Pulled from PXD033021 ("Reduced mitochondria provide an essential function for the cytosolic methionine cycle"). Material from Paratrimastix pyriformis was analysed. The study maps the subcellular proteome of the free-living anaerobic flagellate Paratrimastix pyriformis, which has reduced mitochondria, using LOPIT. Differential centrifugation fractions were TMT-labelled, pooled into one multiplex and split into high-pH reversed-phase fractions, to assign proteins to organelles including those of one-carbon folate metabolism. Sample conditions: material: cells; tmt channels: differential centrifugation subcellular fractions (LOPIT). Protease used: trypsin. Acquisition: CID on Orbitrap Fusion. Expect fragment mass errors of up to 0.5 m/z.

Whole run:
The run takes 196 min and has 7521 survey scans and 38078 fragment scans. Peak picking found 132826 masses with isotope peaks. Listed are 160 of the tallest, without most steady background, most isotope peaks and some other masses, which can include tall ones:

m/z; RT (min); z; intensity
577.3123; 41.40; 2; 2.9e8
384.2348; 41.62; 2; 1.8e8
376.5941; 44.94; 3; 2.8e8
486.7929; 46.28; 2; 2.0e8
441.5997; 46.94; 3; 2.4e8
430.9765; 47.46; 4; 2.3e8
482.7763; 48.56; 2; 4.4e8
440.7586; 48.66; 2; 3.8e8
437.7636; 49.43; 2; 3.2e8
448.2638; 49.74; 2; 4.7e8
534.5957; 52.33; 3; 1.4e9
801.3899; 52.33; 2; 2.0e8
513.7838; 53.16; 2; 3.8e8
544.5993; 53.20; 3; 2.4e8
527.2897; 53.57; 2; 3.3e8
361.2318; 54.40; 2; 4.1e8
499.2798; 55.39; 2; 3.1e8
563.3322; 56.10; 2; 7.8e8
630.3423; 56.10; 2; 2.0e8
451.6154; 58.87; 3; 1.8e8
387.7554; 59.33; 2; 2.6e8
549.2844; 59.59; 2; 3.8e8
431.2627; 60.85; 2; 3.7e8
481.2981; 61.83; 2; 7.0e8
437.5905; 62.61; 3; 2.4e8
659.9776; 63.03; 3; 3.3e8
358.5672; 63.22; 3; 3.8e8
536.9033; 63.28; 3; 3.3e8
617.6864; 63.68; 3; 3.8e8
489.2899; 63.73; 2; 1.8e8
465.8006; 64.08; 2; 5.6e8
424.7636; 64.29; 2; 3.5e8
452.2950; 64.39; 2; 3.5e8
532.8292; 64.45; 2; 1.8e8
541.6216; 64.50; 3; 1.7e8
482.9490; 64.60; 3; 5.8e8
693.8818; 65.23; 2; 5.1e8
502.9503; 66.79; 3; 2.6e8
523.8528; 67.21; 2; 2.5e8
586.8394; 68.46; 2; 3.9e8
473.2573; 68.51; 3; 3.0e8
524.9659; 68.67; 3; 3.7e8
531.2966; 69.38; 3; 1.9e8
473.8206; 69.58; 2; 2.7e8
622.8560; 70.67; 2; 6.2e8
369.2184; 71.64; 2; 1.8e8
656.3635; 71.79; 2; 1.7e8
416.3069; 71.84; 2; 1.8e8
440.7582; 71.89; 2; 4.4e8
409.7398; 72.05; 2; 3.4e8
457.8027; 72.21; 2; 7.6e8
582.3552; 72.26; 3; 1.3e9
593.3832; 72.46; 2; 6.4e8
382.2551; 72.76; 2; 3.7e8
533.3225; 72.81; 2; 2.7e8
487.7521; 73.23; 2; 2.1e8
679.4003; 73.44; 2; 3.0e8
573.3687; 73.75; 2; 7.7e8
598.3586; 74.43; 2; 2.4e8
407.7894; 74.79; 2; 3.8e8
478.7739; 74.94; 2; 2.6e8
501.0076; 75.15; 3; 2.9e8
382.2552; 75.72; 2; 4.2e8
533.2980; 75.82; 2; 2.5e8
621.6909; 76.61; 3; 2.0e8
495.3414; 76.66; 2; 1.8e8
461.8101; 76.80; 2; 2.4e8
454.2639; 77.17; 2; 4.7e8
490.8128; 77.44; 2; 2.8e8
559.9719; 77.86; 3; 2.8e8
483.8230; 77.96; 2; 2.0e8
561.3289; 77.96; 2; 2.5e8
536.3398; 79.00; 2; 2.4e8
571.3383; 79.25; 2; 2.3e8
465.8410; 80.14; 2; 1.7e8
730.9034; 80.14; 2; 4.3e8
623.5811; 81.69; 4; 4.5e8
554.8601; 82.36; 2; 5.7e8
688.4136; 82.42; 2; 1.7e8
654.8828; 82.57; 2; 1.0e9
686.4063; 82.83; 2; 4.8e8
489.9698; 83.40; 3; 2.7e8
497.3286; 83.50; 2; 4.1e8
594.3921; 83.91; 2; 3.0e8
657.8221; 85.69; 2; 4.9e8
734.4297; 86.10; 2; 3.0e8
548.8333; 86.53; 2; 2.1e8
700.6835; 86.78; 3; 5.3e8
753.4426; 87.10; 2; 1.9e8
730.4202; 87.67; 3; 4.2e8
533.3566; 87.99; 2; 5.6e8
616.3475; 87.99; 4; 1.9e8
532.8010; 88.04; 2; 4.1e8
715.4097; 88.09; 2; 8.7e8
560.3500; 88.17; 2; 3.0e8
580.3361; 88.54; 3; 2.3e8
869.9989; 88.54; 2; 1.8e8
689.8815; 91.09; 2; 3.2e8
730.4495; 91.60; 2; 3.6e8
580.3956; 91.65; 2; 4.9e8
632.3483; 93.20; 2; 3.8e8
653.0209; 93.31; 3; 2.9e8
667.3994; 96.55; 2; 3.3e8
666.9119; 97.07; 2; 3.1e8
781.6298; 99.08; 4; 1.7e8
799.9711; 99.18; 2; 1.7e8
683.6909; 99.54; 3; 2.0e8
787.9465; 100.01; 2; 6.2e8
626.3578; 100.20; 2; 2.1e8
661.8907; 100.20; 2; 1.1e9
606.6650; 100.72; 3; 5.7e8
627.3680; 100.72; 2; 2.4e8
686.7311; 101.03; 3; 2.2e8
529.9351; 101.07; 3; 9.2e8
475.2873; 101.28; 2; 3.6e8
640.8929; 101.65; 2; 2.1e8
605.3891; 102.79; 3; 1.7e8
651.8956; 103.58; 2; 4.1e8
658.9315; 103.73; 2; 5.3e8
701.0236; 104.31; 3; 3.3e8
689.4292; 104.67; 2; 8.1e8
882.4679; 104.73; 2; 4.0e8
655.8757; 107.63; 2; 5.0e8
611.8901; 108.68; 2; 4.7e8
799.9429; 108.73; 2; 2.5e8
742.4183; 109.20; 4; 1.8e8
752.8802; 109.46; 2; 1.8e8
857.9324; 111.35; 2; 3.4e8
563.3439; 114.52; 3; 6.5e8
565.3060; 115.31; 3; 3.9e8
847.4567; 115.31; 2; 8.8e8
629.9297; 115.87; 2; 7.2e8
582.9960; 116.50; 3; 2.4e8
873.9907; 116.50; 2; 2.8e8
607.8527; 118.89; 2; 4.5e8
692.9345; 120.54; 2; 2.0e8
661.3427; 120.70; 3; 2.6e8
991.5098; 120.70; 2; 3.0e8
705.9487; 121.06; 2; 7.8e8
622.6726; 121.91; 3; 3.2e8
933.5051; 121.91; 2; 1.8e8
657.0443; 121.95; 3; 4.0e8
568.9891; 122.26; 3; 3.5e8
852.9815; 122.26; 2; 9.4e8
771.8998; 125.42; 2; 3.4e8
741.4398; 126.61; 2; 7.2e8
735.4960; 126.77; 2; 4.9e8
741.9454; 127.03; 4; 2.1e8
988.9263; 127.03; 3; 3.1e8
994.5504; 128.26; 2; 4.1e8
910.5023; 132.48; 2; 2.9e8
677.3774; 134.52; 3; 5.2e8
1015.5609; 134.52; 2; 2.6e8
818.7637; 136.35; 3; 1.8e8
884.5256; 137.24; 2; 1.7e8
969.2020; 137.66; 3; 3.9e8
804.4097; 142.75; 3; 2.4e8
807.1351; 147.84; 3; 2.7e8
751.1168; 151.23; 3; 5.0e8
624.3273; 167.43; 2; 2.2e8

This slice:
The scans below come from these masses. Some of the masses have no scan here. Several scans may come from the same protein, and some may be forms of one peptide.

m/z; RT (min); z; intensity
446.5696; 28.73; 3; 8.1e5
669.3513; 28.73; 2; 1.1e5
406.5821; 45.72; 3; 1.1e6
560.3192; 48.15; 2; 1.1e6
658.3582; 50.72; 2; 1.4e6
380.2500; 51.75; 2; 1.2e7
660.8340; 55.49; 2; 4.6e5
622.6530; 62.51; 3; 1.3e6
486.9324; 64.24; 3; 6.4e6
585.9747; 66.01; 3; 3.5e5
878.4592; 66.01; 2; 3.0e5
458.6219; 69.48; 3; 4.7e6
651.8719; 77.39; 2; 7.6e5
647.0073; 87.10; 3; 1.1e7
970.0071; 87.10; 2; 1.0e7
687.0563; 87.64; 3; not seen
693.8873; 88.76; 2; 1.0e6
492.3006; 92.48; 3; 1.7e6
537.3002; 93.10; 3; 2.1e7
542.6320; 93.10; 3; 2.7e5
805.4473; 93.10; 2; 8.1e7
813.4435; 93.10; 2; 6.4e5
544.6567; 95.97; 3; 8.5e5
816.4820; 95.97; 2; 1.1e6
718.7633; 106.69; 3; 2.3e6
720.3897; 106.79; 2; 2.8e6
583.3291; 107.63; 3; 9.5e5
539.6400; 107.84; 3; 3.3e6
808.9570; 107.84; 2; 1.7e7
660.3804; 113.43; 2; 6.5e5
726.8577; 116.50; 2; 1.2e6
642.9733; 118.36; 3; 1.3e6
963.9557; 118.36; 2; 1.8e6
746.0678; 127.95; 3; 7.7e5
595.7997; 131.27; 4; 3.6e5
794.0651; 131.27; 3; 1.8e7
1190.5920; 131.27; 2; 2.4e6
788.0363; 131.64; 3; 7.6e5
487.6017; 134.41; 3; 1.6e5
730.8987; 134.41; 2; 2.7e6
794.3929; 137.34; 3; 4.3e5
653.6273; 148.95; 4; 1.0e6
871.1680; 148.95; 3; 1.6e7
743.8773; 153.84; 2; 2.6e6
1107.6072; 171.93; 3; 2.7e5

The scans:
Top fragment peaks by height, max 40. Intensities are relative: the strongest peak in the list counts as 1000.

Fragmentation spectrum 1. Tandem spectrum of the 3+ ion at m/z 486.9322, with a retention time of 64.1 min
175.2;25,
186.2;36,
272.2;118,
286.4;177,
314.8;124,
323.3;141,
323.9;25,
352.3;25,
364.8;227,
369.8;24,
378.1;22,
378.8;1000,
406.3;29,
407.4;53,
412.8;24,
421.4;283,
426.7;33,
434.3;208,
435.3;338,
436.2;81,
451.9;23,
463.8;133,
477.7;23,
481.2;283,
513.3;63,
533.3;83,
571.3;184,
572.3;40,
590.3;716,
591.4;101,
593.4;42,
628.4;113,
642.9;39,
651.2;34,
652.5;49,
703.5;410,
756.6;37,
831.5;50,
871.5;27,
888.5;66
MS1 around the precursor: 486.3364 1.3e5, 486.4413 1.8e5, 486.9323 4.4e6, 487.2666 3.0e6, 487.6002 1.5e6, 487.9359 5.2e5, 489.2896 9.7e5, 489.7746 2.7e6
Rank 1: (tmt)-GFHGQIGVC(cam)VR
Confidence in the match: 0.99
Fragment assignments:
  175.2 y1
  286.4 b3^2+
  314.8 b4^2+
  352.3 y6^2+
  369.8 b5-H2O^2+
  378.8 b5^2+
  406.3 a2
  434.3 y3 or b2
  435.3 b6^2+
  463.8 b7^2+
  481.2 precursor-H2O^3+
  533.3 y4
  571.3 b3
  572.3 b3 isotope
  590.3 y5
  591.4 y5 isotope
  593.4 b9^2+
  628.4 b4
  642.9 b10^2+
  703.5 y6
  831.5 y7
  871.5 y8-NH3
  888.5 y8

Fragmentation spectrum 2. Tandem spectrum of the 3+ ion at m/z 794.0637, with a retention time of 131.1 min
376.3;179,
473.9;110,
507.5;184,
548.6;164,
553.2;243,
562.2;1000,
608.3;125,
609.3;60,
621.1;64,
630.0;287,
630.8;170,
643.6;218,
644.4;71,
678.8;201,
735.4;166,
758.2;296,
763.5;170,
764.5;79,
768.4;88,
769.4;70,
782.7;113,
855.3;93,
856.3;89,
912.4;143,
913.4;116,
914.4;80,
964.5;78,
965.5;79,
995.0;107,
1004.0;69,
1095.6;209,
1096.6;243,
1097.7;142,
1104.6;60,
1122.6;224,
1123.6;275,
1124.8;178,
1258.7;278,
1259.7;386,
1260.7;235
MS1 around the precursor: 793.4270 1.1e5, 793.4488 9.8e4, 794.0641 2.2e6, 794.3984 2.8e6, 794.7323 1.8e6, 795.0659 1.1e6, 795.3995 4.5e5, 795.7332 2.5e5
Rank 1: (tmt)-NFSLDTGMYPLGSC(cam)TMK(tmt)
Confidence in the match: 0.99
Fragment assignments:
  376.3 y1
  507.5 y2
  548.6 b8^2+
  562.2 y8^2+
  608.3 y3
  609.3 y3 isotope
  621.1 b9-H2O^2+
  630.0 b9^2+
  643.6 y9^2+
  678.8 b10^2+
  735.4 b11^2+
  763.5 b12^2+
  768.4 y4
  855.3 y5
  912.4 y6
  964.5 b7
  1095.6 b8
  1104.6 y8-H2O
  1122.6 y8
  1258.7 b9

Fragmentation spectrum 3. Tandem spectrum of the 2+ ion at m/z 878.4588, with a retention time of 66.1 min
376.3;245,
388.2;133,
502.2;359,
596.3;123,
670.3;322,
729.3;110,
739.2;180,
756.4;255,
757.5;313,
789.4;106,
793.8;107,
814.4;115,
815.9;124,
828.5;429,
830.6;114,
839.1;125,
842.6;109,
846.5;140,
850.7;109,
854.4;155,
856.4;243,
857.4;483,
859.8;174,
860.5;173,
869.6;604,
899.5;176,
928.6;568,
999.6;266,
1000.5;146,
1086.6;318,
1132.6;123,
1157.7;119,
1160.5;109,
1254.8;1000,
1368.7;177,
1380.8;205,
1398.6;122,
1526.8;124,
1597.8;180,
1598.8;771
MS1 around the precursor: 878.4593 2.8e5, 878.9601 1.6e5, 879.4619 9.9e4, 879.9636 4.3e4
Rank 1: (tmt)-GTNPASAATC(cam)GYK(tmt)
Confidence in the match: 0.99
Fragment assignments:
  376.3 y1
  388.2 b2
  502.2 b3
  596.3 y3
  670.3 b5
  739.2 b6-H2O or y4-NH3
  756.4 y4
  757.5 b6
  828.5 b7
  857.4 y5
  869.6 precursor-H2O^2+
  899.5 b8
  928.6 y6
  999.6 y7
  1086.6 y8
  1132.6 a10
  1157.7 y9
  1160.5 b10
  1254.8 y10
  1368.7 y11
  1380.8 b12

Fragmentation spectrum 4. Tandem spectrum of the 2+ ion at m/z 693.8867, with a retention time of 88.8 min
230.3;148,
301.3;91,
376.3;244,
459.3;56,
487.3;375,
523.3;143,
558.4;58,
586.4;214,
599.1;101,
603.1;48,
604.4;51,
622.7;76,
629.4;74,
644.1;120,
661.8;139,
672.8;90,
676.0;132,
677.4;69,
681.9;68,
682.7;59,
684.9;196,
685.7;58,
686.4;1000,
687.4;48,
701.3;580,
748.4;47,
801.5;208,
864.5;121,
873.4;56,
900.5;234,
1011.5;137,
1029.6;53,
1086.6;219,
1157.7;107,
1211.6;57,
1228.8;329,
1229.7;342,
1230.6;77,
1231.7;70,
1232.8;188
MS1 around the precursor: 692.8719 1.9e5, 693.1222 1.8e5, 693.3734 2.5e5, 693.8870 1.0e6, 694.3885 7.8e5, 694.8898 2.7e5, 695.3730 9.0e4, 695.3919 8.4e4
Rank 1: (tmt)-AGEVDYFK(tmt)
Confidence in the match: 0.99
Fragment assignments:
  301.3 b1
  376.3 y1
  459.3 a3
  487.3 b3
  523.3 y2
  558.4 a4
  586.4 b4
  684.9 precursor-H2O^2+
  686.4 y3
  687.4 y3 isotope
  701.3 b5
  801.5 y4
  864.5 b6
  900.5 y5
  1011.5 b7
  1029.6 y6
  1086.6 y7

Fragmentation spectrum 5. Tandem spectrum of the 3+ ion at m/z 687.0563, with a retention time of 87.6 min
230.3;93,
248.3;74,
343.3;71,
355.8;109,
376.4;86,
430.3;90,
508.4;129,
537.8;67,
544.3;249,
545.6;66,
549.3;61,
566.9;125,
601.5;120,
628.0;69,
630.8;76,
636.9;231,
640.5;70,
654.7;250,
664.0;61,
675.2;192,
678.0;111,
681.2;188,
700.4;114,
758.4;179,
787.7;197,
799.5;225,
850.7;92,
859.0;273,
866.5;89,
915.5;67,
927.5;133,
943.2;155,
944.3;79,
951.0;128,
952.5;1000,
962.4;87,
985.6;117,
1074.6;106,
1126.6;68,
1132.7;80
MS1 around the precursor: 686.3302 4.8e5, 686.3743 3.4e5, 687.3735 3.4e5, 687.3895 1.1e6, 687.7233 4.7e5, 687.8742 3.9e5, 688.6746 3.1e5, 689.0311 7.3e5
Rank 1: (tmt)-EANPSAQFWVK(tmt)PAR
Confidence in the match: 0.99
Fragment assignments:
  343.3 y3
  430.3 b2
  537.8 b8^2+
  544.3 b3
  566.9 y7^2+
  681.2 precursor-H2O^3+
  700.4 y4 or a5
  758.4 y11^2+
  799.5 y5
  859.0 b11^2+
  927.5 b7
  943.2 b13^2+
  985.6 y6
  1074.6 b8
  1132.7 y7

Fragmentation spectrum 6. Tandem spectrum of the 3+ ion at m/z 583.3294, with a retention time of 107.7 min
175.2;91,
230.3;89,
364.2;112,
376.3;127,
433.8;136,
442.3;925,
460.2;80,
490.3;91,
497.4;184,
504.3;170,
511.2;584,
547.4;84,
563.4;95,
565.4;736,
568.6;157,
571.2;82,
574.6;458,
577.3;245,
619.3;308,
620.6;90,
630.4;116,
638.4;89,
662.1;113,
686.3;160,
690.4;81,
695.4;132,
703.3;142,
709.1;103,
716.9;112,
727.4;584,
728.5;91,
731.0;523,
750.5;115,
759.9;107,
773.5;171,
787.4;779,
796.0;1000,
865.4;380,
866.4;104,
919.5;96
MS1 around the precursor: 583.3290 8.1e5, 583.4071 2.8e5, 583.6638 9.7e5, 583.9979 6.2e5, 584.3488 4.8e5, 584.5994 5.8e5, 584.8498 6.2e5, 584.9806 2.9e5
Rank 1: (tmt)-IFEMDRPGLTALR
Confidence in the match: 0.99
Fragment assignments:
  175.2 y1
  364.2 y7^2+
  442.3 y8^2+
  460.2 y4
  490.3 b2
  511.2 b6^2+
  565.4 y10^2+
  577.3 precursor-H2O^3+
  619.3 b3
  630.4 y6
  695.4 b10^2+
  703.3 y12^2+
  727.4 y7
  728.5 y7 isotope
  731.0 b11^2+
  750.5 b4
  787.4 b12^2+
  865.4 b5
  866.4 b5 isotope

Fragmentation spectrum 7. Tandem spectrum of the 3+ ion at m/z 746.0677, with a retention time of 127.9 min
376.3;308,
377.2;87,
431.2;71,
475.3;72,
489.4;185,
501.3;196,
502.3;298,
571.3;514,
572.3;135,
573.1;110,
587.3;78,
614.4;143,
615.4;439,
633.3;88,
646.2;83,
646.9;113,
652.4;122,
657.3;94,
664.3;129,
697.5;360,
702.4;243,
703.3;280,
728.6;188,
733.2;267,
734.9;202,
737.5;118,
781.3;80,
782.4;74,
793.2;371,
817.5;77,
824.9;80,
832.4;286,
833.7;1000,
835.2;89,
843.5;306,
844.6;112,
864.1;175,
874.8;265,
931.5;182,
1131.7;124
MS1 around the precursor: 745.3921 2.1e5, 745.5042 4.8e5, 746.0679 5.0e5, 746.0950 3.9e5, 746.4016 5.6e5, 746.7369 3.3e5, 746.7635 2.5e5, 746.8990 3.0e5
Rank 1: (tmt)-AAGVEWPQQMQEYLK(tmt)
Confidence in the match: 0.90
Fragment assignments:
  376.3 y1
  377.2 y1 isotope
  489.4 y2
  652.4 y3
  657.3 b5
  664.3 b10^2+
  697.5 y9^2+
  728.6 b11^2+
  781.3 y4
  793.2 b12^2+
  843.5 b6
  844.6 b6 isotope
  874.8 b13^2+

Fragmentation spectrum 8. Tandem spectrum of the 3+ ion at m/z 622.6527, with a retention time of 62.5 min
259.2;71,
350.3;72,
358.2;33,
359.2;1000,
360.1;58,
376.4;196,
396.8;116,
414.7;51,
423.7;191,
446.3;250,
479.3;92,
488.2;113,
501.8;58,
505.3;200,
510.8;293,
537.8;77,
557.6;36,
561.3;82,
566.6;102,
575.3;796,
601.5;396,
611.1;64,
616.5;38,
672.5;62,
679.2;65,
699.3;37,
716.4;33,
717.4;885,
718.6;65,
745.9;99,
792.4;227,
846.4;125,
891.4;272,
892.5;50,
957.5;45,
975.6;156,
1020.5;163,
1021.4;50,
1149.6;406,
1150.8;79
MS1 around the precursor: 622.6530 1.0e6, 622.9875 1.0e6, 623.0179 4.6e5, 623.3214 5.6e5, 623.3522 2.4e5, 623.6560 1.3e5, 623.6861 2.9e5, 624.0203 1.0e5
Rank 1: RGTSYNLVEEPDEK(tmt)
Confidence in the match: 0.99
Fragment assignments:
  358.2 y1-H2O
  359.2 y4^2+ or y1-NH3
  376.4 y1
  396.8 b7^2+
  423.7 y5^2+
  446.3 b8^2+
  488.2 y6^2+ or y2-NH3
  501.8 b9-H2O^2+
  505.3 y2
  510.8 b9^2+
  537.8 y7^2+
  566.6 b10-H2O^2+
  575.3 b10^2+
  672.5 b12-H2O^2+
  679.2 b6
  717.4 y4
  745.9 b13^2+
  792.4 b7
  846.4 y5
  891.4 b8
  892.5 b8 isotope
  957.5 y6-H2O
  975.6 y6
  1020.5 b9
  1021.4 b9 isotope
  1149.6 b10
  1150.8 b10 isotope

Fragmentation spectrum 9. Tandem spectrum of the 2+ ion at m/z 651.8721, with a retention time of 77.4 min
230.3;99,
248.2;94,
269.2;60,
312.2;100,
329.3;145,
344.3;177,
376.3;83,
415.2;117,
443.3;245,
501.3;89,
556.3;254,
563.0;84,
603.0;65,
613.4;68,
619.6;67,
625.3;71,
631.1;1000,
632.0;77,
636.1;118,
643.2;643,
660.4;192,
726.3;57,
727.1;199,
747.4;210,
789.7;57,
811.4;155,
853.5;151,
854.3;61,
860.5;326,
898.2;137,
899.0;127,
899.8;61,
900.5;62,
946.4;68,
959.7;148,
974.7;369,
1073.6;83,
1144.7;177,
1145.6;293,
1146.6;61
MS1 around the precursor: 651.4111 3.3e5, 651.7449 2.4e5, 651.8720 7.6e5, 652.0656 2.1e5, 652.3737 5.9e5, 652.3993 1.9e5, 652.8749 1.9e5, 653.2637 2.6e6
Rank 1: (tmt)-NVLSPAYPGR
Confidence in the match: 0.99
Fragment assignments:
  312.2 y3-NH3
  329.3 y3
  344.3 b1
  415.2 a2
  443.3 b2
  556.3 b3
  625.3 b4-H2O
  643.2 precursor-H2O^2+
  660.4 y6
  747.4 y7
  811.4 b6
  860.5 y8
  959.7 y9
  974.7 b7

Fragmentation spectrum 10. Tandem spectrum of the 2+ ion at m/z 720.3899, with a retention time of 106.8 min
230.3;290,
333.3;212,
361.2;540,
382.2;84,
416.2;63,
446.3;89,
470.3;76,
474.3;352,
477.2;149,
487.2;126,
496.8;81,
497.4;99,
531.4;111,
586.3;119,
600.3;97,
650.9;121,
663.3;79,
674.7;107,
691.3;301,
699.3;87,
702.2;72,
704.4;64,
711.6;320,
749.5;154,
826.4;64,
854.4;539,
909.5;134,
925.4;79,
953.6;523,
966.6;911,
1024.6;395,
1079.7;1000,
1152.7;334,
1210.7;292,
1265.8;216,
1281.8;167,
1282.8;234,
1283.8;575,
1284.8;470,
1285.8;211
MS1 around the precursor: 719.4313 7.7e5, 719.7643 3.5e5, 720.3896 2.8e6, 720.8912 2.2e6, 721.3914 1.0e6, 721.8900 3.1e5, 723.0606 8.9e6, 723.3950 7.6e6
Rank 1: (tmt)-MLGC(cam)YVAQLR
Confidence in the match: 0.99
Fragment assignments:
  333.3 a1
  361.2 b1
  416.2 y3
  446.3 a2
  470.3 y4-NH3
  474.3 b2
  487.2 y4
  531.4 b3
  586.3 y5
  663.3 a4
  691.3 b4
  711.6 precursor-H2O^2+
  749.5 y6
  826.4 a5
  854.4 b5
  909.5 y7
  925.4 a6
  953.6 b6
  966.6 y8
  1024.6 b7
  1079.7 y9
  1152.7 b8
  1265.8 b9

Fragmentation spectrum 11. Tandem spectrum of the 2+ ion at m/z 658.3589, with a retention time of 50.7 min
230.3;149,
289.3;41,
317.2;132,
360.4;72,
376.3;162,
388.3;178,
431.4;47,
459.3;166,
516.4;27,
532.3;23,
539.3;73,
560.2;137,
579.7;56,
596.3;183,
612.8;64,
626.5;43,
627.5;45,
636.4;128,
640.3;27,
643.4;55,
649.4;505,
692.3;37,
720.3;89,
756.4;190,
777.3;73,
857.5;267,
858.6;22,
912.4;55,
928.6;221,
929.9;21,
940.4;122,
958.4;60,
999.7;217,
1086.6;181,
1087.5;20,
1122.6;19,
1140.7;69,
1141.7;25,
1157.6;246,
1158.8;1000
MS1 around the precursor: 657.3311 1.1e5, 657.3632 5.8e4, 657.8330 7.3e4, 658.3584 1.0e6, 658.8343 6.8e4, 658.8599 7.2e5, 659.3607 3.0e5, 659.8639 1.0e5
Against scan 3, this peptide measures about 440.20 Da lighter. The peaks in common include scan 3's y1, y3, y4, y5 and y6. Moved by the same mass: that scan's b6 to 317.2 (b1 here), b7 to 388.3 (b2 here), b8 to 459.3 (b3 here), b10 to 720.3 (b5 here), b12 to 940.4 (b7 here).
Rank 1: (tmt)-SAATC(cam)GYK(tmt)
Confidence in the match: 0.99
Fragment assignments:
  289.3 a1
  317.2 b1
  360.4 a2
  376.3 y1
  388.3 b2
  431.4 a3
  459.3 b3
  532.3 a4
  539.3 y2
  560.2 b4
  596.3 y3
  649.4 precursor-H2O^2+
  720.3 b5
  756.4 y4
  777.3 b6
  857.5 y5
  858.6 y5 isotope
  912.4 a7
  928.6 y6
  940.4 b7

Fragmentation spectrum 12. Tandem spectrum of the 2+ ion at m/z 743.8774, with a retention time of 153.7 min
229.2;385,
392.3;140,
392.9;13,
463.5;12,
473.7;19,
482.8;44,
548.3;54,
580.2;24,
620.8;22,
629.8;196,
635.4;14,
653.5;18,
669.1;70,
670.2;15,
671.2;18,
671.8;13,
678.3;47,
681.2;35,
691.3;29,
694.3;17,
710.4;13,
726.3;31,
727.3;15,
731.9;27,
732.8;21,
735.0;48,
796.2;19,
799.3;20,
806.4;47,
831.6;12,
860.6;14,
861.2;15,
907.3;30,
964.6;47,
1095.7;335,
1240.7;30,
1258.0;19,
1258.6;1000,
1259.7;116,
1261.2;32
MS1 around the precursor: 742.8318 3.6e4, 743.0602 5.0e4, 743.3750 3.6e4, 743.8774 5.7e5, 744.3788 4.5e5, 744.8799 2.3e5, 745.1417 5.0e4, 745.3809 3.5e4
Compared with scan 2, this peptide measures about 893.43 Da lighter. Shared peaks include that scan's b7, b8 and b9. Shifted by that mass: scan 2's y8 to 229.2 (y2 here).
Rank 1: (tmt)-NFSLDTGMYPL
Confidence in the match: 0.99
Fragment assignments:
  229.2 y2
  392.3 y3
  580.2 y5
  681.2 y6
  691.3 b4
  735.0 precursor-H2O^2+
  806.4 b5
  907.3 b6
  964.6 b7
  1095.7 b8
  1240.7 b9-H2O
  1258.6 b9
  1259.7 b9 isotope

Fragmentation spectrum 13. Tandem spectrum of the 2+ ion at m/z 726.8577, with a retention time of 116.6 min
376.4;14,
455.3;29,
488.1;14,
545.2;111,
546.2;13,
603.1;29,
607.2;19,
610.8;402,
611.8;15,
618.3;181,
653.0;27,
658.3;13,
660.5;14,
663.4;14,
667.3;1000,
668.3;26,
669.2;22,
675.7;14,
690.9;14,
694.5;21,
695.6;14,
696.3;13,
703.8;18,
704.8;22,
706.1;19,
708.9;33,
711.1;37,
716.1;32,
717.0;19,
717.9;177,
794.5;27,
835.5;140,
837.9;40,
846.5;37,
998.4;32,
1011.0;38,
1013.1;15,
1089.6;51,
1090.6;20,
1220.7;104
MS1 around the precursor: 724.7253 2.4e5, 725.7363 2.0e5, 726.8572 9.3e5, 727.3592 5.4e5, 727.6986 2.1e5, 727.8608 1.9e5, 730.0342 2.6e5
Rank 1: (tmt)-GPAYPMGGEMIT
Confidence in the match: 0.90
Fragment assignments:
  455.3 b3
  618.3 b4
  717.9 precursor-H2O^2+
  835.5 y8
  846.5 b6
  998.4 y9
  1089.6 b9
  1090.6 b9 isotope
  1220.7 b10

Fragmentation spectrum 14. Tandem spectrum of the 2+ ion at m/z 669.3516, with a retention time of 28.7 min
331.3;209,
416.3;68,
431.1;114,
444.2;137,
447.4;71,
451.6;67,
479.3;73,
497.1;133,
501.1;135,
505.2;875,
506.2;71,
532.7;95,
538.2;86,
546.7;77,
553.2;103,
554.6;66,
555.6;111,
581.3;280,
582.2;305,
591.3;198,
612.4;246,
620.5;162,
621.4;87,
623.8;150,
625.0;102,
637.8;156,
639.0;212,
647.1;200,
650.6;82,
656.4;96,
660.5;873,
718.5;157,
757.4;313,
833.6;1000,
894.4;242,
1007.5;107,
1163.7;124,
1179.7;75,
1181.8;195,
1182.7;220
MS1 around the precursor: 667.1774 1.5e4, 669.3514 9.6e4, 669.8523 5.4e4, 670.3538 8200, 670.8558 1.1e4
Rank 1: (tmt)-TLHHDC(cam)VAR
Confidence in the match: 0.99
Fragment assignments:
  331.3 b1
  416.3 a2
  444.2 b2
  505.2 y4
  506.2 y4 isotope
  553.2 a3
  581.3 b3
  582.2 b8^2+
  620.5 y5
  621.4 y5 isotope
  660.5 precursor-H2O^2+
  718.5 b4
  757.4 y6
  833.6 b5
  894.4 y7
  1007.5 y8
  1163.7 b8

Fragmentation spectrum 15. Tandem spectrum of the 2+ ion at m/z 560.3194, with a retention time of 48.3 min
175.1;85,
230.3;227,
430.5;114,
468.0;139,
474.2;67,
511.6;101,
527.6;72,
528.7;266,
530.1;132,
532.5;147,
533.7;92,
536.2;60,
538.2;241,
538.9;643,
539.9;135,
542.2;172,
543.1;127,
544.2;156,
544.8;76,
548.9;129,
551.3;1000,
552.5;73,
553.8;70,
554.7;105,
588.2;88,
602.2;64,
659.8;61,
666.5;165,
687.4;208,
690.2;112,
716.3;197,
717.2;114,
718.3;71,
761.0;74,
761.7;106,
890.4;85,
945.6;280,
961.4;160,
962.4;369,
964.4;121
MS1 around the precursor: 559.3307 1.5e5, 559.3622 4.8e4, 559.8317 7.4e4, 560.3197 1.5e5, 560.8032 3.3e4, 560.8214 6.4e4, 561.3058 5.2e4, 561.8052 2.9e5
Rank 1: (tmt)-SLGTVSGNR
Confidence in the match: 0.40
Alternatives: none of these (0.60)
Fragment assignments:
  175.1 y1
  430.5 b2
  532.5 y5
  551.3 precursor-H2O^2+
  687.4 b5
  690.2 y7
  945.6 b8

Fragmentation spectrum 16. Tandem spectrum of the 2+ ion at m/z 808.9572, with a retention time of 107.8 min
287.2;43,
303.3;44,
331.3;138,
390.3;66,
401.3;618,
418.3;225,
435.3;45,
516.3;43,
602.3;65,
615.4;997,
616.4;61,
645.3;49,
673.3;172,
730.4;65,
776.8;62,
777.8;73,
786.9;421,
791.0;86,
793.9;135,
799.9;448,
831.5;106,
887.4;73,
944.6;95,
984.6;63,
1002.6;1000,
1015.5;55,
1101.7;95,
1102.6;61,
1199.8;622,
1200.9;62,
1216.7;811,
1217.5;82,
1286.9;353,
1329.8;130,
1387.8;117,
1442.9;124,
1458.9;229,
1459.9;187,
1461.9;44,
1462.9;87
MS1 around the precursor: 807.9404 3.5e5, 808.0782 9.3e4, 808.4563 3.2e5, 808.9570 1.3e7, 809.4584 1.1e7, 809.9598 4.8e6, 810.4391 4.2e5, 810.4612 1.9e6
Rank 1: (tmt)-TSPSALTDVDIIR
Confidence in the match: 0.99
Fragment assignments:
  303.3 a1
  331.3 b1
  390.3 a2
  401.3 y3
  418.3 b2
  516.3 y4
  602.3 b4
  615.4 y5
  616.4 y5 isotope
  673.3 b5
  730.4 y6
  799.9 precursor-H2O^2+
  831.5 y7
  944.6 y8
  984.6 b8-H2O
  1002.6 b8
  1015.5 y9
  1101.7 b9
  1199.8 y11
  1200.9 y11 isotope
  1216.7 b10
  1286.9 y12
  1329.8 b11
  1442.9 b12

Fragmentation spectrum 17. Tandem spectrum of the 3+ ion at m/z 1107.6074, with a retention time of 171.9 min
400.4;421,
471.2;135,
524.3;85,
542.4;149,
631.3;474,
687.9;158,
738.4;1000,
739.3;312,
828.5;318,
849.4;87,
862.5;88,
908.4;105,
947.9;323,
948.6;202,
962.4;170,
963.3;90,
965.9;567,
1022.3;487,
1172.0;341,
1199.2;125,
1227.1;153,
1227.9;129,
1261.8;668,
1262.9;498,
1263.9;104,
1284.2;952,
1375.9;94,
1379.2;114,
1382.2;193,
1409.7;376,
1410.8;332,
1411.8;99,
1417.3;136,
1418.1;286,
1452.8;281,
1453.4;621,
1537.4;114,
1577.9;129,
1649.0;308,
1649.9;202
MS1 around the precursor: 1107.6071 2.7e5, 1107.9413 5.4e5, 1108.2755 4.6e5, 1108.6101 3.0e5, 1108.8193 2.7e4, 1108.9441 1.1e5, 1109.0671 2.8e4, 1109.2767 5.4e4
Rank 1: QFFAAGPFLPHGGVPAAPLALPQQGLPVAAPAGR
Confidence in the match: 0.90
Fragment assignments:
  400.4 y4
  471.2 y5
  524.3 y6-H2O
  542.4 y6
  631.3 y13^2+
  687.9 y14^2+
  738.4 y8
  739.3 y8 isotope
  828.5 y17^2+
  849.4 b8-NH3
  908.4 y10
  947.9 y20^2+
  962.4 b9-NH3
  963.3 b9-NH3 isotope
  1172.0 y25^2+
  1227.1 b25-H2O^2+ or b25-NH3^2+
  1261.8 y13
  1262.9 y13 isotope
  1379.2 y29^2+
  1409.7 b14-NH3
  1410.8 b14-NH3 isotope
  1577.9 b16-NH3

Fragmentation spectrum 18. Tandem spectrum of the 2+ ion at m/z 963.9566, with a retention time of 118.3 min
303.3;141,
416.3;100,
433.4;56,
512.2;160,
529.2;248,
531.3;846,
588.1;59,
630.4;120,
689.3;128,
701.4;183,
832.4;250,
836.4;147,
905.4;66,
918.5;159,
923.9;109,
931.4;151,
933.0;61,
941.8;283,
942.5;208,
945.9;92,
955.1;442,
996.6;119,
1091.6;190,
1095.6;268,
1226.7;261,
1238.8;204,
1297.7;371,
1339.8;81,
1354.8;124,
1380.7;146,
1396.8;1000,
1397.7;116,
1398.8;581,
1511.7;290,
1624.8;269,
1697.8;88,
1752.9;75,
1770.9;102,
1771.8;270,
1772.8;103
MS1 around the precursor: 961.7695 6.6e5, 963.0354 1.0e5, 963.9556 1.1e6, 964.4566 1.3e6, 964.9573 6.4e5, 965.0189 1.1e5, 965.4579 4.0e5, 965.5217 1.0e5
Rank 1: (tmt)-WDGTFC(cam)VMATPEQR
Confidence in the match: 0.99
Fragment assignments:
  303.3 y2
  416.3 b1
  512.2 y4-NH3
  529.2 y4
  531.3 b2
  588.1 b3
  630.4 y5
  689.3 b4
  701.4 y6
  832.4 y7
  836.4 b5
  931.4 y8
  955.1 precursor-H2O^2+
  996.6 b6
  1091.6 y9
  1095.6 b7
  1226.7 b8
  1238.8 y10
  1297.7 b9
  1339.8 y11
  1380.7 b10-H2O
  1396.8 y12
  1397.7 y12 isotope
  1398.8 b10
  1511.7 y13
  1624.8 b12
  1752.9 b13

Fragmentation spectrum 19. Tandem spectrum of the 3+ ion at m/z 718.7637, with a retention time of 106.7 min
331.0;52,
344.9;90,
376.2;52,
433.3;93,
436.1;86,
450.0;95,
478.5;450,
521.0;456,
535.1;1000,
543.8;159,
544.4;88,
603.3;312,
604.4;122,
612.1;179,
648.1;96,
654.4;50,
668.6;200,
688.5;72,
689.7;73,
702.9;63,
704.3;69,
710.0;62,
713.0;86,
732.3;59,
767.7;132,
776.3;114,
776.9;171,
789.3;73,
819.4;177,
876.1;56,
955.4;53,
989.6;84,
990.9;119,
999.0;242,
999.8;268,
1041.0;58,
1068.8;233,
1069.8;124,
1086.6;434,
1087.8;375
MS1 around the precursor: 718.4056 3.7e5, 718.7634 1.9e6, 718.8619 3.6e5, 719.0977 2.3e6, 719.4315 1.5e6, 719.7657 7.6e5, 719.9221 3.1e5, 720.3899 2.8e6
Rank 1: (tmt)-TK(tmt)PIGLPGLSEPTVMR
Confidence in the match: 0.99
Fragment assignments:
  331.0 b1
  344.9 b2^2+
  450.0 b4^2+
  478.5 b5^2+
  535.1 b6^2+
  543.8 y10^2+
  603.3 y5
  604.4 y5 isotope
  612.1 b8^2+
  668.6 b9^2+
  688.5 b2
  702.9 b10-H2O^2+
  713.0 precursor-H2O^3+
  732.3 y6
  767.7 b11-H2O^2+ or b3-H2O
  776.9 b11^2+
  819.4 y7
  955.4 b5
  989.6 y9
  990.9 b15^2+
  1068.8 b6
  1069.8 b6 isotope
  1086.6 y10
  1087.8 y10 isotope

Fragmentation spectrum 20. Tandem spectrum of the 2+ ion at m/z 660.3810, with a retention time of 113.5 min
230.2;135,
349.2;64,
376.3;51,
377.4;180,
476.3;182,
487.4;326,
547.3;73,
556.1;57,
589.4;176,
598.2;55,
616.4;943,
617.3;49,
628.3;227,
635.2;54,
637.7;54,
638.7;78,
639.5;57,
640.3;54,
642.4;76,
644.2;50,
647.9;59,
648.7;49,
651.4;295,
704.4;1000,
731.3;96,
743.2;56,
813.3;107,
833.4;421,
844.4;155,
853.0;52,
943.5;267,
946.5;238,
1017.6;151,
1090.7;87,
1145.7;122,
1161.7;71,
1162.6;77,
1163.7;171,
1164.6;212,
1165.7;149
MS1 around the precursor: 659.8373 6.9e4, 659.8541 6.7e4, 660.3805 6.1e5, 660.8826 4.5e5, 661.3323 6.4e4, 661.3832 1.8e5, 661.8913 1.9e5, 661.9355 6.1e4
Rank 1: (tmt)-FVLDEIAQR
Confidence in the match: 0.99
Fragment assignments:
  349.2 a1
  377.4 b1
  476.3 b2
  487.4 y4
  589.4 b3
  598.2 y5-H2O
  616.4 y5
  617.3 y5 isotope
  651.4 precursor-H2O^2+
  704.4 b4
  731.3 y6
  833.4 b5
  844.4 y7
  943.5 y8
  946.5 b6
  1017.6 b7
  1145.7 b8

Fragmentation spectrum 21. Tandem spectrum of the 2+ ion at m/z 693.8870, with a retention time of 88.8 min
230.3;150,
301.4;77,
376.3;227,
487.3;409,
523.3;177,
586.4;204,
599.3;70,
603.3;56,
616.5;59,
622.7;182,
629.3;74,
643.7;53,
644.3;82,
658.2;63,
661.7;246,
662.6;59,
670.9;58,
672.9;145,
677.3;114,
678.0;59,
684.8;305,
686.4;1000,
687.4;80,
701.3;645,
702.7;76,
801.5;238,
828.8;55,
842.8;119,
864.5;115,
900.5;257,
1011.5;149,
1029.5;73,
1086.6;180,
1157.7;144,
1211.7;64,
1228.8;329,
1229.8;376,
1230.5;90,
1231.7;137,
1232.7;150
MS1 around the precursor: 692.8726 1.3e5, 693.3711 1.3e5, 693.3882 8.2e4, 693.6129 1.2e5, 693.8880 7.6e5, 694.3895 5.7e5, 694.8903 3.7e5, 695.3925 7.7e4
The same precursor as scan 4 and at about the same time. Recurring here: scan 4's b7, y1, y2, y3, y4, y5, y6 and y7.
Rank 1: (tmt)-AGEVDYFK(tmt)
Confidence in the match: 0.99
Fragment assignments:
  301.4 b1
  376.3 y1
  487.3 b3
  523.3 y2
  586.4 b4
  684.8 precursor-H2O^2+
  686.4 y3
  687.4 y3 isotope
  701.3 b5
  801.5 y4
  864.5 b6
  900.5 y5
  1011.5 b7
  1029.5 y6
  1086.6 y7

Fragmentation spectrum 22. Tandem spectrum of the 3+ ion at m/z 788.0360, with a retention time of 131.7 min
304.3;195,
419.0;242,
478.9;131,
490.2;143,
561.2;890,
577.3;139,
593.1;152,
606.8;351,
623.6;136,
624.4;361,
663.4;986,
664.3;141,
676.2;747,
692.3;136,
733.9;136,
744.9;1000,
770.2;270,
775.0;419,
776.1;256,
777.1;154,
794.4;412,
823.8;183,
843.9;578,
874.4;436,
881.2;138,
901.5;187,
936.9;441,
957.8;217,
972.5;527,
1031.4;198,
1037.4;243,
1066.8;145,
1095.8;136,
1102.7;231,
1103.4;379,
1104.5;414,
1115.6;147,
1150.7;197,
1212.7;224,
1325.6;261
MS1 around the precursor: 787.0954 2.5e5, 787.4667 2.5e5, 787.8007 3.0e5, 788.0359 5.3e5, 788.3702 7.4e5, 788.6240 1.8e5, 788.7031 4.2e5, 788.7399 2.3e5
Rank 1: (tmt)-YAAEC(cam)DC(cam)ILYVVDAADER
Confidence in the match: 0.99
Fragment assignments:
  304.3 y2
  419.0 y3
  490.2 y4
  561.2 y5
  606.8 b8^2+
  663.4 b9^2+
  676.2 y6
  744.9 b10^2+
  770.2 y13^2+
  775.0 y7
  776.1 y7 isotope
  794.4 b11^2+
  843.9 b12^2+
  874.4 y8
  901.5 b13^2+
  936.9 b14^2+
  972.5 b15^2+
  1037.4 y9
  1150.7 y10
  1212.7 b8
  1325.6 b9

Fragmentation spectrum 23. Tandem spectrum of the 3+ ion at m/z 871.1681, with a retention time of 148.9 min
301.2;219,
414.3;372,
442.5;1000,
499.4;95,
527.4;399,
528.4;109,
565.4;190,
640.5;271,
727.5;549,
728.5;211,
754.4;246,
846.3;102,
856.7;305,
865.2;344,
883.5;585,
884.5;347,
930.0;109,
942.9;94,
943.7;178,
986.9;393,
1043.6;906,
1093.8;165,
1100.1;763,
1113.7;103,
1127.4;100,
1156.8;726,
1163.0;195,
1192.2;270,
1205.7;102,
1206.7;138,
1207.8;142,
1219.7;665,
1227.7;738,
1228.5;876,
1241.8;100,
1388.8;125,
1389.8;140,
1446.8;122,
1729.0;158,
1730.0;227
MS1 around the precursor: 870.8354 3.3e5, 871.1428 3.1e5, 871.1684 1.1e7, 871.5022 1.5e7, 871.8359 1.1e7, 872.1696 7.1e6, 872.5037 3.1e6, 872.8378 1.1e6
Against scan 6, the neutral mass is about 863.52 Da heavier. The peaks in common include scan 6's y7 and y10^2+. Moved by the same mass, divided by the ion's charge: scan 6's b6^2+ to 942.9 (b14^2+ here), b10^2+ to 1127.4 (b18^2+ here), b11^2+ to 1163.0 (b19^2+ here).
Rank 1: (tmt)-ALIINEPLIFEMDRPGLTALR
Confidence in the match: 0.99
Fragment assignments:
  301.2 b1
  414.3 b2
  442.5 y8^2+ or b6^2+
  499.4 a3
  527.4 b3
  528.4 b3 isotope
  565.4 y10^2+
  640.5 b4
  727.5 y7
  728.5 y7 isotope
  754.4 b5
  883.5 b6 or y8
  930.0 y16^2+
  942.9 b14^2+
  986.9 y17^2+
  1093.8 b8
  1127.4 b18^2+
  1163.0 b19^2+
  1206.7 b9
  1729.0 y15 or b13

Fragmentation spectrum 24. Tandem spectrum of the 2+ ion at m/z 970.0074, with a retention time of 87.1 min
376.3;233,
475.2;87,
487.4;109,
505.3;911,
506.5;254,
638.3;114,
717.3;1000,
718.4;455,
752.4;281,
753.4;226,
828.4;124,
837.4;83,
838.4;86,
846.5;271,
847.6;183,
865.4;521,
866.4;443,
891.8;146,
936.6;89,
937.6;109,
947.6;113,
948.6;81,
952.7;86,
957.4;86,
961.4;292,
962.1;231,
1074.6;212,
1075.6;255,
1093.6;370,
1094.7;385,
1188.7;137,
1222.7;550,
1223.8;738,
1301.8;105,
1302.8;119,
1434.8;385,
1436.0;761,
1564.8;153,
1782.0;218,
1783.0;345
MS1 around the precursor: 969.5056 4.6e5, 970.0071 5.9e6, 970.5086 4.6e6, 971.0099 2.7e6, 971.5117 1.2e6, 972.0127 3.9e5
Against scan 8, the neutral mass is about 73.06 Da heavier. Shared peaks include scan 8's y1, y2, y4 and y5. Shifted by that mass: that scan's b6 to 752.4 (b5 here), b7 to 865.4 (b6 here), b9 to 1093.6 (b8 here), b10 to 1222.7 (b9 here).
Rank 1: (tmt)-GTSYNLVEEPDEK(tmt)
Confidence in the match: 0.99
Fragment assignments:
  376.3 y1
  475.2 b3
  487.4 y2-H2O
  505.3 y2
  506.5 y2 isotope
  638.3 b4
  717.3 y4
  718.4 y4 isotope
  752.4 b5
  828.4 y5-H2O
  846.5 y5
  847.6 y5 isotope
  865.4 b6
  936.6 a7
  947.6 b7-NH3
  948.6 b7-NH3 isotope
  1074.6 y7
  1075.6 b8-H2O
  1093.6 b8
  1222.7 b9
  1301.8 y9 or b10-H2O
  1434.8 b11

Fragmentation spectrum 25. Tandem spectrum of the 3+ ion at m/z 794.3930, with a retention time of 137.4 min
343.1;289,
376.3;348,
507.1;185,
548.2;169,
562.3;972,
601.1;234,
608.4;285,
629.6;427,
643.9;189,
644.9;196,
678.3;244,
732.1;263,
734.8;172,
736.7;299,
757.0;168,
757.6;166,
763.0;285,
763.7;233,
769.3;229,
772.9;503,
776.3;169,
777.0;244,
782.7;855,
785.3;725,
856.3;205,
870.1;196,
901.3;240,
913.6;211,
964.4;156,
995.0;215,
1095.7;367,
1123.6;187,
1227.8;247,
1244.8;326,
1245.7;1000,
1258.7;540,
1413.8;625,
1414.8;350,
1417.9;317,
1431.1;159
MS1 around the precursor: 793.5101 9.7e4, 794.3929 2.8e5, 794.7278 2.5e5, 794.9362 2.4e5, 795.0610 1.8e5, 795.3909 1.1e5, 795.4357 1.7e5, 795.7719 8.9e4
Rank 1: (tmt)-NFSLDTGMYPLGSC(cam)TMK(tmt) selected as M+1
Confidence in the match: 0.70
Alternatives: none of these (0.30)
Fragment assignments:
  376.3 y1
  548.2 b8^2+
  562.3 y8^2+
  608.4 y3
  629.6 b9^2+
  678.3 b10^2+
  734.8 b11^2+
  964.4 b7
  1095.7 b8
  1258.7 b9

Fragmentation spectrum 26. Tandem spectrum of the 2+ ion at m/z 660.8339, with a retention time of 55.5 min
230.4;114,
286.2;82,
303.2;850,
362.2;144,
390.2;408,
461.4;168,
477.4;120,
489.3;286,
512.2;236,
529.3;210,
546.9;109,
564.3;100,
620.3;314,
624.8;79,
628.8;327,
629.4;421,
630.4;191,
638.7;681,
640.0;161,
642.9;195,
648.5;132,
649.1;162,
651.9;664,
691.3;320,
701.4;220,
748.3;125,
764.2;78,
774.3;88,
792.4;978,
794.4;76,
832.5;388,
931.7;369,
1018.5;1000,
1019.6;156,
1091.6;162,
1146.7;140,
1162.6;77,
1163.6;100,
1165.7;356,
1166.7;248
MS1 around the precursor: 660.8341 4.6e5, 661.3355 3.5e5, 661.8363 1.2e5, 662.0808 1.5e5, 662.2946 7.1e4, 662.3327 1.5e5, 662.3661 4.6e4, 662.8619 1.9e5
Relative to scan 18, this peptide measures about 606.25 Da lighter. Recurring here: scan 18's y2, y4, y6, y7 and y8. Shifted by that mass: that scan's b6 to 390.2 (b1 here), b7 to 489.3 (b2 here), b8 to 620.3 (b3 here), b9 to 691.3 (b4 here), b10 to 792.4 (b5 here).
Rank 1: (tmt)-C(cam)VMATPEQR
Confidence in the match: 0.99
Fragment assignments:
  286.2 y2-NH3
  303.2 y2
  362.2 a1
  390.2 b1
  461.4 a2
  489.3 b2
  512.2 y4-NH3
  529.3 y4
  620.3 b3
  651.9 precursor-H2O^2+
  691.3 b4
  701.4 y6
  774.3 b5-H2O
  792.4 b5
  832.5 y7
  931.7 y8
  1018.5 b7
  1019.6 b7 isotope
  1146.7 b8

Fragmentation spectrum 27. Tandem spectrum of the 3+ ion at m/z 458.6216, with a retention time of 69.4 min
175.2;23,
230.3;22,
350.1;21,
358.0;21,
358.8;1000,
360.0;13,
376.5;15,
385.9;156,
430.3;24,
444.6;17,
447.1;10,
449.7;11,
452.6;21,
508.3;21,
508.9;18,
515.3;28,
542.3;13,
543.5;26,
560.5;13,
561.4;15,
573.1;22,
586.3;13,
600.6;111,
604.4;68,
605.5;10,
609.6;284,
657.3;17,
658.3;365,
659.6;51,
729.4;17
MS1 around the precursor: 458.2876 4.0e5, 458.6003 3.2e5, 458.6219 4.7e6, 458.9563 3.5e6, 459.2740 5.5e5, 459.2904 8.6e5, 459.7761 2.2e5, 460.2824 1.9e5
Rank 1: (tmt)-EAIDALK(tmt)R
Confidence in the match: 0.65
Alternatives: none of these (0.35)
Fragment assignments:
  175.2 y1
  358.8 y4^2+
  430.3 b2
  508.3 y7^2+
  543.5 b3
  600.6 b7^2+
  658.3 b4

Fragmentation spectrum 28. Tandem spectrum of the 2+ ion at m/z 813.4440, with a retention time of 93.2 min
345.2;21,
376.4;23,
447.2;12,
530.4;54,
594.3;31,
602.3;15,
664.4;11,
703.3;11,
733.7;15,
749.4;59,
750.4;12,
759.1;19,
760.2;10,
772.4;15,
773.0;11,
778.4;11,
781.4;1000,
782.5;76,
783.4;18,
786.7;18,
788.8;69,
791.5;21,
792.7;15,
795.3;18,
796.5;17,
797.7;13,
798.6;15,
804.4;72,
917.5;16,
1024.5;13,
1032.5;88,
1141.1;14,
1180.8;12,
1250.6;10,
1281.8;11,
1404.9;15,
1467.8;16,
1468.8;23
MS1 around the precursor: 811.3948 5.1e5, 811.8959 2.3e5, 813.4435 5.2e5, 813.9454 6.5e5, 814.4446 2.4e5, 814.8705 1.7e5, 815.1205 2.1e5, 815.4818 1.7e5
Rank 1: (tmt)-DTGVTTLDM(ox)AK(tmt)
Confidence in the match: 0.90
Fragment assignments:
  345.2 b1
  376.4 y1
  594.3 y3
  917.5 b7
  1032.5 b8
  1250.6 b10

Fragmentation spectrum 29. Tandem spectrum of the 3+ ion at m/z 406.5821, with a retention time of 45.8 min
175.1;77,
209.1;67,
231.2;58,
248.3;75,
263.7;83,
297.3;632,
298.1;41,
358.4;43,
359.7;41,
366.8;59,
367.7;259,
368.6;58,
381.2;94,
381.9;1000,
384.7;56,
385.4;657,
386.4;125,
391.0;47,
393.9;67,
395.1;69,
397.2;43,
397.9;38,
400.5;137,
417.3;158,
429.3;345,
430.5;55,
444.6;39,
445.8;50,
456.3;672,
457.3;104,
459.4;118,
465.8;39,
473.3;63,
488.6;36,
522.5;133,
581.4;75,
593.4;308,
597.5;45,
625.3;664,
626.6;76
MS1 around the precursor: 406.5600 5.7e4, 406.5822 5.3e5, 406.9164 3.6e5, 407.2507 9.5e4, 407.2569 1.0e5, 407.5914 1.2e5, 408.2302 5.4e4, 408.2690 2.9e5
Rank 1: (tmt)-QAPVHAPIR
Confidence in the match: 0.99
Fragment assignments:
  175.1 y1
  263.7 b3^2+
  297.3 y5^2+
  381.9 b5^2+
  385.4 y3
  386.4 y3 isotope
  400.5 precursor-H2O^3+
  417.3 b6^2+
  429.3 b2
  456.3 y4
  457.3 y4 isotope
  465.8 b7^2+
  522.5 b8^2+
  593.4 y5
  625.3 b4

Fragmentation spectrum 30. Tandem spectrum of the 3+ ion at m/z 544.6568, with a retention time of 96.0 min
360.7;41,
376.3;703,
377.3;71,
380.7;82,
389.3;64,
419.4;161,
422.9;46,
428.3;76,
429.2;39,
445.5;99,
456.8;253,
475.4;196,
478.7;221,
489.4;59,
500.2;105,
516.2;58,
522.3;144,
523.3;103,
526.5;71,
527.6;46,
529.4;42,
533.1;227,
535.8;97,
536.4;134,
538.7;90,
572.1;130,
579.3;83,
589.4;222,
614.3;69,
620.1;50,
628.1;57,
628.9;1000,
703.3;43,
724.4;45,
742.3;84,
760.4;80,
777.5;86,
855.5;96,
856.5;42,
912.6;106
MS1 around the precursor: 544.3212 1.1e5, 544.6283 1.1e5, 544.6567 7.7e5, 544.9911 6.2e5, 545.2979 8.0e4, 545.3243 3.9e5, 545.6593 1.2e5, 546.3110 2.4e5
Rank 1: (tmt)-NTVPTIGMNVK(tmt)
Confidence in the match: 0.99
Fragment assignments:
  360.7 y4^2+
  376.3 y1
  377.3 y1 isotope
  389.3 y5^2+
  419.4 b6-H2O^2+
  456.8 b7^2+
  475.4 y2
  522.3 b8^2+
  538.7 precursor-H2O^3+
  579.3 b9^2+
  589.4 y3
  620.1 b10-H2O^2+
  628.9 b10^2+
  742.3 b5
  777.5 y5
  855.5 b6
  856.5 b6 isotope
  912.6 b7

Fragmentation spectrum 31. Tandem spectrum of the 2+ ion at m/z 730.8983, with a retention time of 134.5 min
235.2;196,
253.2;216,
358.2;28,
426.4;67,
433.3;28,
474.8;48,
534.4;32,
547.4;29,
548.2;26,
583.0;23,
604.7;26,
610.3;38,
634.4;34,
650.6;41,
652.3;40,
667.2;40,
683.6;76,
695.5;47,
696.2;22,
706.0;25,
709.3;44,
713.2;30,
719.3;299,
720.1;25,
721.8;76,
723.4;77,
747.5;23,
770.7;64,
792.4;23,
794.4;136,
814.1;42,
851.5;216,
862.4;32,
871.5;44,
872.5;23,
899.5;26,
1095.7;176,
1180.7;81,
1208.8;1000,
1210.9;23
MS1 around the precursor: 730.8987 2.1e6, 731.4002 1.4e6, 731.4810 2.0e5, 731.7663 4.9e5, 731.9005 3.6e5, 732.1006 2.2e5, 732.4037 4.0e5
Rank 1: (tmt)-QFFAAGPFLPH
Confidence in the match: 0.99
Fragment assignments:
  235.2 y2-H2O
  253.2 y2
  358.2 b1
  610.3 y5
  634.4 b3-H2O
  652.3 b3
  667.2 y6
  695.5 a4
  723.4 b4
  794.4 b5
  851.5 b6
  1095.7 b8
  1180.7 a9
  1208.8 b9

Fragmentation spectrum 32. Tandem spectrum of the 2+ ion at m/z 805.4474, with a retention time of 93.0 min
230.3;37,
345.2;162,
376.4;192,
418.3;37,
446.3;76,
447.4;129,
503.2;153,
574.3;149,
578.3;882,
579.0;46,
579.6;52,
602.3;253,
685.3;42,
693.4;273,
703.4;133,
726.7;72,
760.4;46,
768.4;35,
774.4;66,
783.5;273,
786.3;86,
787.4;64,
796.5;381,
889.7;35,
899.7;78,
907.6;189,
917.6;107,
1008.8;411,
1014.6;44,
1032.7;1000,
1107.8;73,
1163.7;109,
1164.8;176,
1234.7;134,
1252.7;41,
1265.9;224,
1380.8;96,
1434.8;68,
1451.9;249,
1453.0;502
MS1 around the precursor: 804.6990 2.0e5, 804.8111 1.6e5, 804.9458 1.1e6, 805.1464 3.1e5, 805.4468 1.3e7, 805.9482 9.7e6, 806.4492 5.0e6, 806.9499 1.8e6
Compared with scan 28, this peptide measures about 15.99 Da lighter. Shared peaks include scan 28's b1, b7, b8 and y1. Moved by the same mass: scan 28's b10 to 1234.7, y3 to 578.3.
Rank 1: (tmt)-DTGVTTLDMAK(tmt)
Confidence in the match: 0.99
Fragment assignments:
  345.2 b1
  376.4 y1
  418.3 a2
  446.3 b2
  447.4 y2
  503.2 b3
  574.3 a4
  578.3 y3
  602.3 b4
  685.3 b5-H2O
  693.4 y4
  703.4 b5
  786.3 b6-H2O
  796.5 precursor-H2O^2+
  899.7 b7-H2O
  907.6 y6
  917.6 b7
  1008.8 y7
  1014.6 b8-H2O
  1032.7 b8
  1107.8 y8
  1163.7 b9
  1164.8 y9
  1234.7 b10
  1265.9 y10

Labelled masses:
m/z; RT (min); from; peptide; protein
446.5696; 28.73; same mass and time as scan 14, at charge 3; (tmt)-TLHHDC(cam)VAR; Ran-binding protein 6 (A0ABQ8UEQ8)
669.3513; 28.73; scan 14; (tmt)-TLHHDC(cam)VAR; Ran-binding protein 6 (A0ABQ8UEQ8)
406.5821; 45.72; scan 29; (tmt)-QAPVHAPIR; glycine dehydrogenase (aminomethyl-transferring) (B0F466)
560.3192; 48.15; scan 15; (tmt)-SLGTVSGNR (only a guess); glycine dehydrogenase (aminomethyl-transferring) (B0F466), if the peptide is right
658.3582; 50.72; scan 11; (tmt)-SAATC(cam)GYK(tmt); glycine dehydrogenase (aminomethyl-transferring) (B0F466)
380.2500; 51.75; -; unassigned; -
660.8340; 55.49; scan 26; (tmt)-C(cam)VMATPEQR; Uncharacterized protein (A0ABQ8U7J6)
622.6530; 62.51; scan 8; RGTSYNLVEEPDEK(tmt); glycine dehydrogenase (aminomethyl-transferring) (B0F466)
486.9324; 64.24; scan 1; (tmt)-GFHGQIGVC(cam)VR; glycine dehydrogenase (aminomethyl-transferring) (B0F466)
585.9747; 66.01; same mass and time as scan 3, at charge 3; (tmt)-GTNPASAATC(cam)GYK(tmt); glycine dehydrogenase (aminomethyl-transferring) (B0F466)
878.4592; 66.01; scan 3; (tmt)-GTNPASAATC(cam)GYK(tmt); glycine dehydrogenase (aminomethyl-transferring) (B0F466)
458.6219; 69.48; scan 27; (tmt)-EAIDALK(tmt)R (uncertain); Uncharacterized protein (A0ABQ8U7J6), if the peptide is right
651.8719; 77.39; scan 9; (tmt)-NVLSPAYPGR; glycine dehydrogenase (aminomethyl-transferring) (B0F466)
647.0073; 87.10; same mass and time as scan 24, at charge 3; (tmt)-GTSYNLVEEPDEK(tmt); glycine dehydrogenase (aminomethyl-transferring) (B0F466)
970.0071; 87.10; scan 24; (tmt)-GTSYNLVEEPDEK(tmt); glycine dehydrogenase (aminomethyl-transferring) (B0F466)
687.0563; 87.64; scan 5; (tmt)-EANPSAQFWVK(tmt)PAR; Uncharacterized protein (A0ABQ8U7J6)
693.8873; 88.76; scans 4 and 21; (tmt)-AGEVDYFK(tmt); glycine dehydrogenase (aminomethyl-transferring) (B0F466)
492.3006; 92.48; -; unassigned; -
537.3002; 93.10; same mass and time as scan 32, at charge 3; (tmt)-DTGVTTLDMAK(tmt); glycine dehydrogenase (aminomethyl-transferring) (B0F466)
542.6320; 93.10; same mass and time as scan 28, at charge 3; (tmt)-DTGVTTLDM(ox)AK(tmt); glycine dehydrogenase (aminomethyl-transferring) (B0F466)
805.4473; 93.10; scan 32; (tmt)-DTGVTTLDMAK(tmt); glycine dehydrogenase (aminomethyl-transferring) (B0F466)
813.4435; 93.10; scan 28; (tmt)-DTGVTTLDM(ox)AK(tmt); glycine dehydrogenase (aminomethyl-transferring) (B0F466)
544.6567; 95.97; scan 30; (tmt)-NTVPTIGMNVK(tmt); Arf/Sar family (A0ABQ8UMG8)
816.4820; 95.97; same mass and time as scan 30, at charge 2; (tmt)-NTVPTIGMNVK(tmt); Arf/Sar family (A0ABQ8UMG8)
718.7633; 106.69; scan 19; (tmt)-TK(tmt)PIGLPGLSEPTVMR; glycine dehydrogenase (aminomethyl-transferring) (B0F466)
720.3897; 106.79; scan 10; (tmt)-MLGC(cam)YVAQLR; Ran-binding protein 6 (A0ABQ8UEQ8)
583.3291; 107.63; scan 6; (tmt)-IFEMDRPGLTALR; glycine dehydrogenase (aminomethyl-transferring) (B0F466)
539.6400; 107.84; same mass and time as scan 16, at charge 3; (tmt)-TSPSALTDVDIIR; Nitroreductase family protein (A0ABQ8UDK8)
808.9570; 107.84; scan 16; (tmt)-TSPSALTDVDIIR; Nitroreductase family protein (A0ABQ8UDK8)
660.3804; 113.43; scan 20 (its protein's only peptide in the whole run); (tmt)-FVLDEIAQR; START domain-containing protein (A0ABQ8U9Z2) (rests on one peptide)
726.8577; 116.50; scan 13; (tmt)-GPAYPMGGEMIT; Nitroreductase family protein (A0ABQ8UDK8)
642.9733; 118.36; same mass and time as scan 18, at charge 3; (tmt)-WDGTFC(cam)VMATPEQR; Uncharacterized protein (A0ABQ8U7J6)
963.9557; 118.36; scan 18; (tmt)-WDGTFC(cam)VMATPEQR; Uncharacterized protein (A0ABQ8U7J6)
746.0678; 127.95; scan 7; (tmt)-AAGVEWPQQMQEYLK(tmt); Uncharacterized protein (A0ABQ8U7J6)
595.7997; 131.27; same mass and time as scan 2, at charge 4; (tmt)-NFSLDTGMYPLGSC(cam)TMK(tmt); glycine dehydrogenase (aminomethyl-transferring) (B0F466)
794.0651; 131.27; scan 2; (tmt)-NFSLDTGMYPLGSC(cam)TMK(tmt); glycine dehydrogenase (aminomethyl-transferring) (B0F466)
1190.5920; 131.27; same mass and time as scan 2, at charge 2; (tmt)-NFSLDTGMYPLGSC(cam)TMK(tmt); glycine dehydrogenase (aminomethyl-transferring) (B0F466)
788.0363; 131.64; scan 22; (tmt)-YAAEC(cam)DC(cam)ILYVVDAADER; Arf/Sar family (A0ABQ8UMG8)
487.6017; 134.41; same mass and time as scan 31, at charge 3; (tmt)-QFFAAGPFLPH; Ribonucleases P/MRP protein subunit RPP25 (A0ABQ8UJH5)
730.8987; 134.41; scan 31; (tmt)-QFFAAGPFLPH; Ribonucleases P/MRP protein subunit RPP25 (A0ABQ8UJH5)
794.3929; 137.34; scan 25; (tmt)-NFSLDTGMYPLGSC(cam)TMK(tmt) selected as M+1 (uncertain); glycine dehydrogenase (aminomethyl-transferring) (B0F466), if the peptide is right
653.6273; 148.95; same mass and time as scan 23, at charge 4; (tmt)-ALIINEPLIFEMDRPGLTALR; glycine dehydrogenase (aminomethyl-transferring) (B0F466)
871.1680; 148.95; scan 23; (tmt)-ALIINEPLIFEMDRPGLTALR; glycine dehydrogenase (aminomethyl-transferring) (B0F466)
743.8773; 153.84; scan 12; (tmt)-NFSLDTGMYPL; glycine dehydrogenase (aminomethyl-transferring) (B0F466)
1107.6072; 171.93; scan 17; QFFAAGPFLPHGGVPAAPLALPQQGLPVAAPAGR; Ribonucleases P/MRP protein subunit RPP25 (A0ABQ8UJH5)

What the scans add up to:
- Scans 1, 2, 3, 4, 6, 8, 9, 11, 12, 19, 21, 23, 24, 28, 29 and 32: 14 peptides of glycine dehydrogenase (aminomethyl-transferring) (B0F466). These scans cover residues 20-40, 58-73, 82-98, 190-202, 324-337, 344-354, 387-396, 411-421 and 472-488 of its 507 residues. Scans 15 and 25 may belong here too.
- Scans 5, 7, 18 and 26: 4 peptides of Uncharacterized protein (PAPYR_13006, A0ABQ8U7J6). These scans cover residues 422-435, 484-498 and 521-534 of its 562 residues. Scan 27 may belong here too.
- Scans 10 and 14: 2 peptides of Ran-binding protein 6 (PAPYR_8082, A0ABQ8UEQ8). These scans cover residues 788-797 and 910-918 of its 1201 residues.
- Scans 13 and 16: 2 peptides of Nitroreductase family protein (PAPYR_8698, A0ABQ8UDK8). These scans cover residues 86-98 and 289-300 of its 352 residues.
- Scans 17 and 31: 2 peptides of Ribonucleases P/MRP protein subunit RPP25 (PAPYR_6540, A0ABQ8UJH5). These scans cover residues 205-238 of its 266 residues.
- Scans 22 and 30: 2 peptides of Arf/Sar family (PAPYR_5737, A0ABQ8UMG8). These scans cover residues 44-54 and 81-98 of its 178 residues.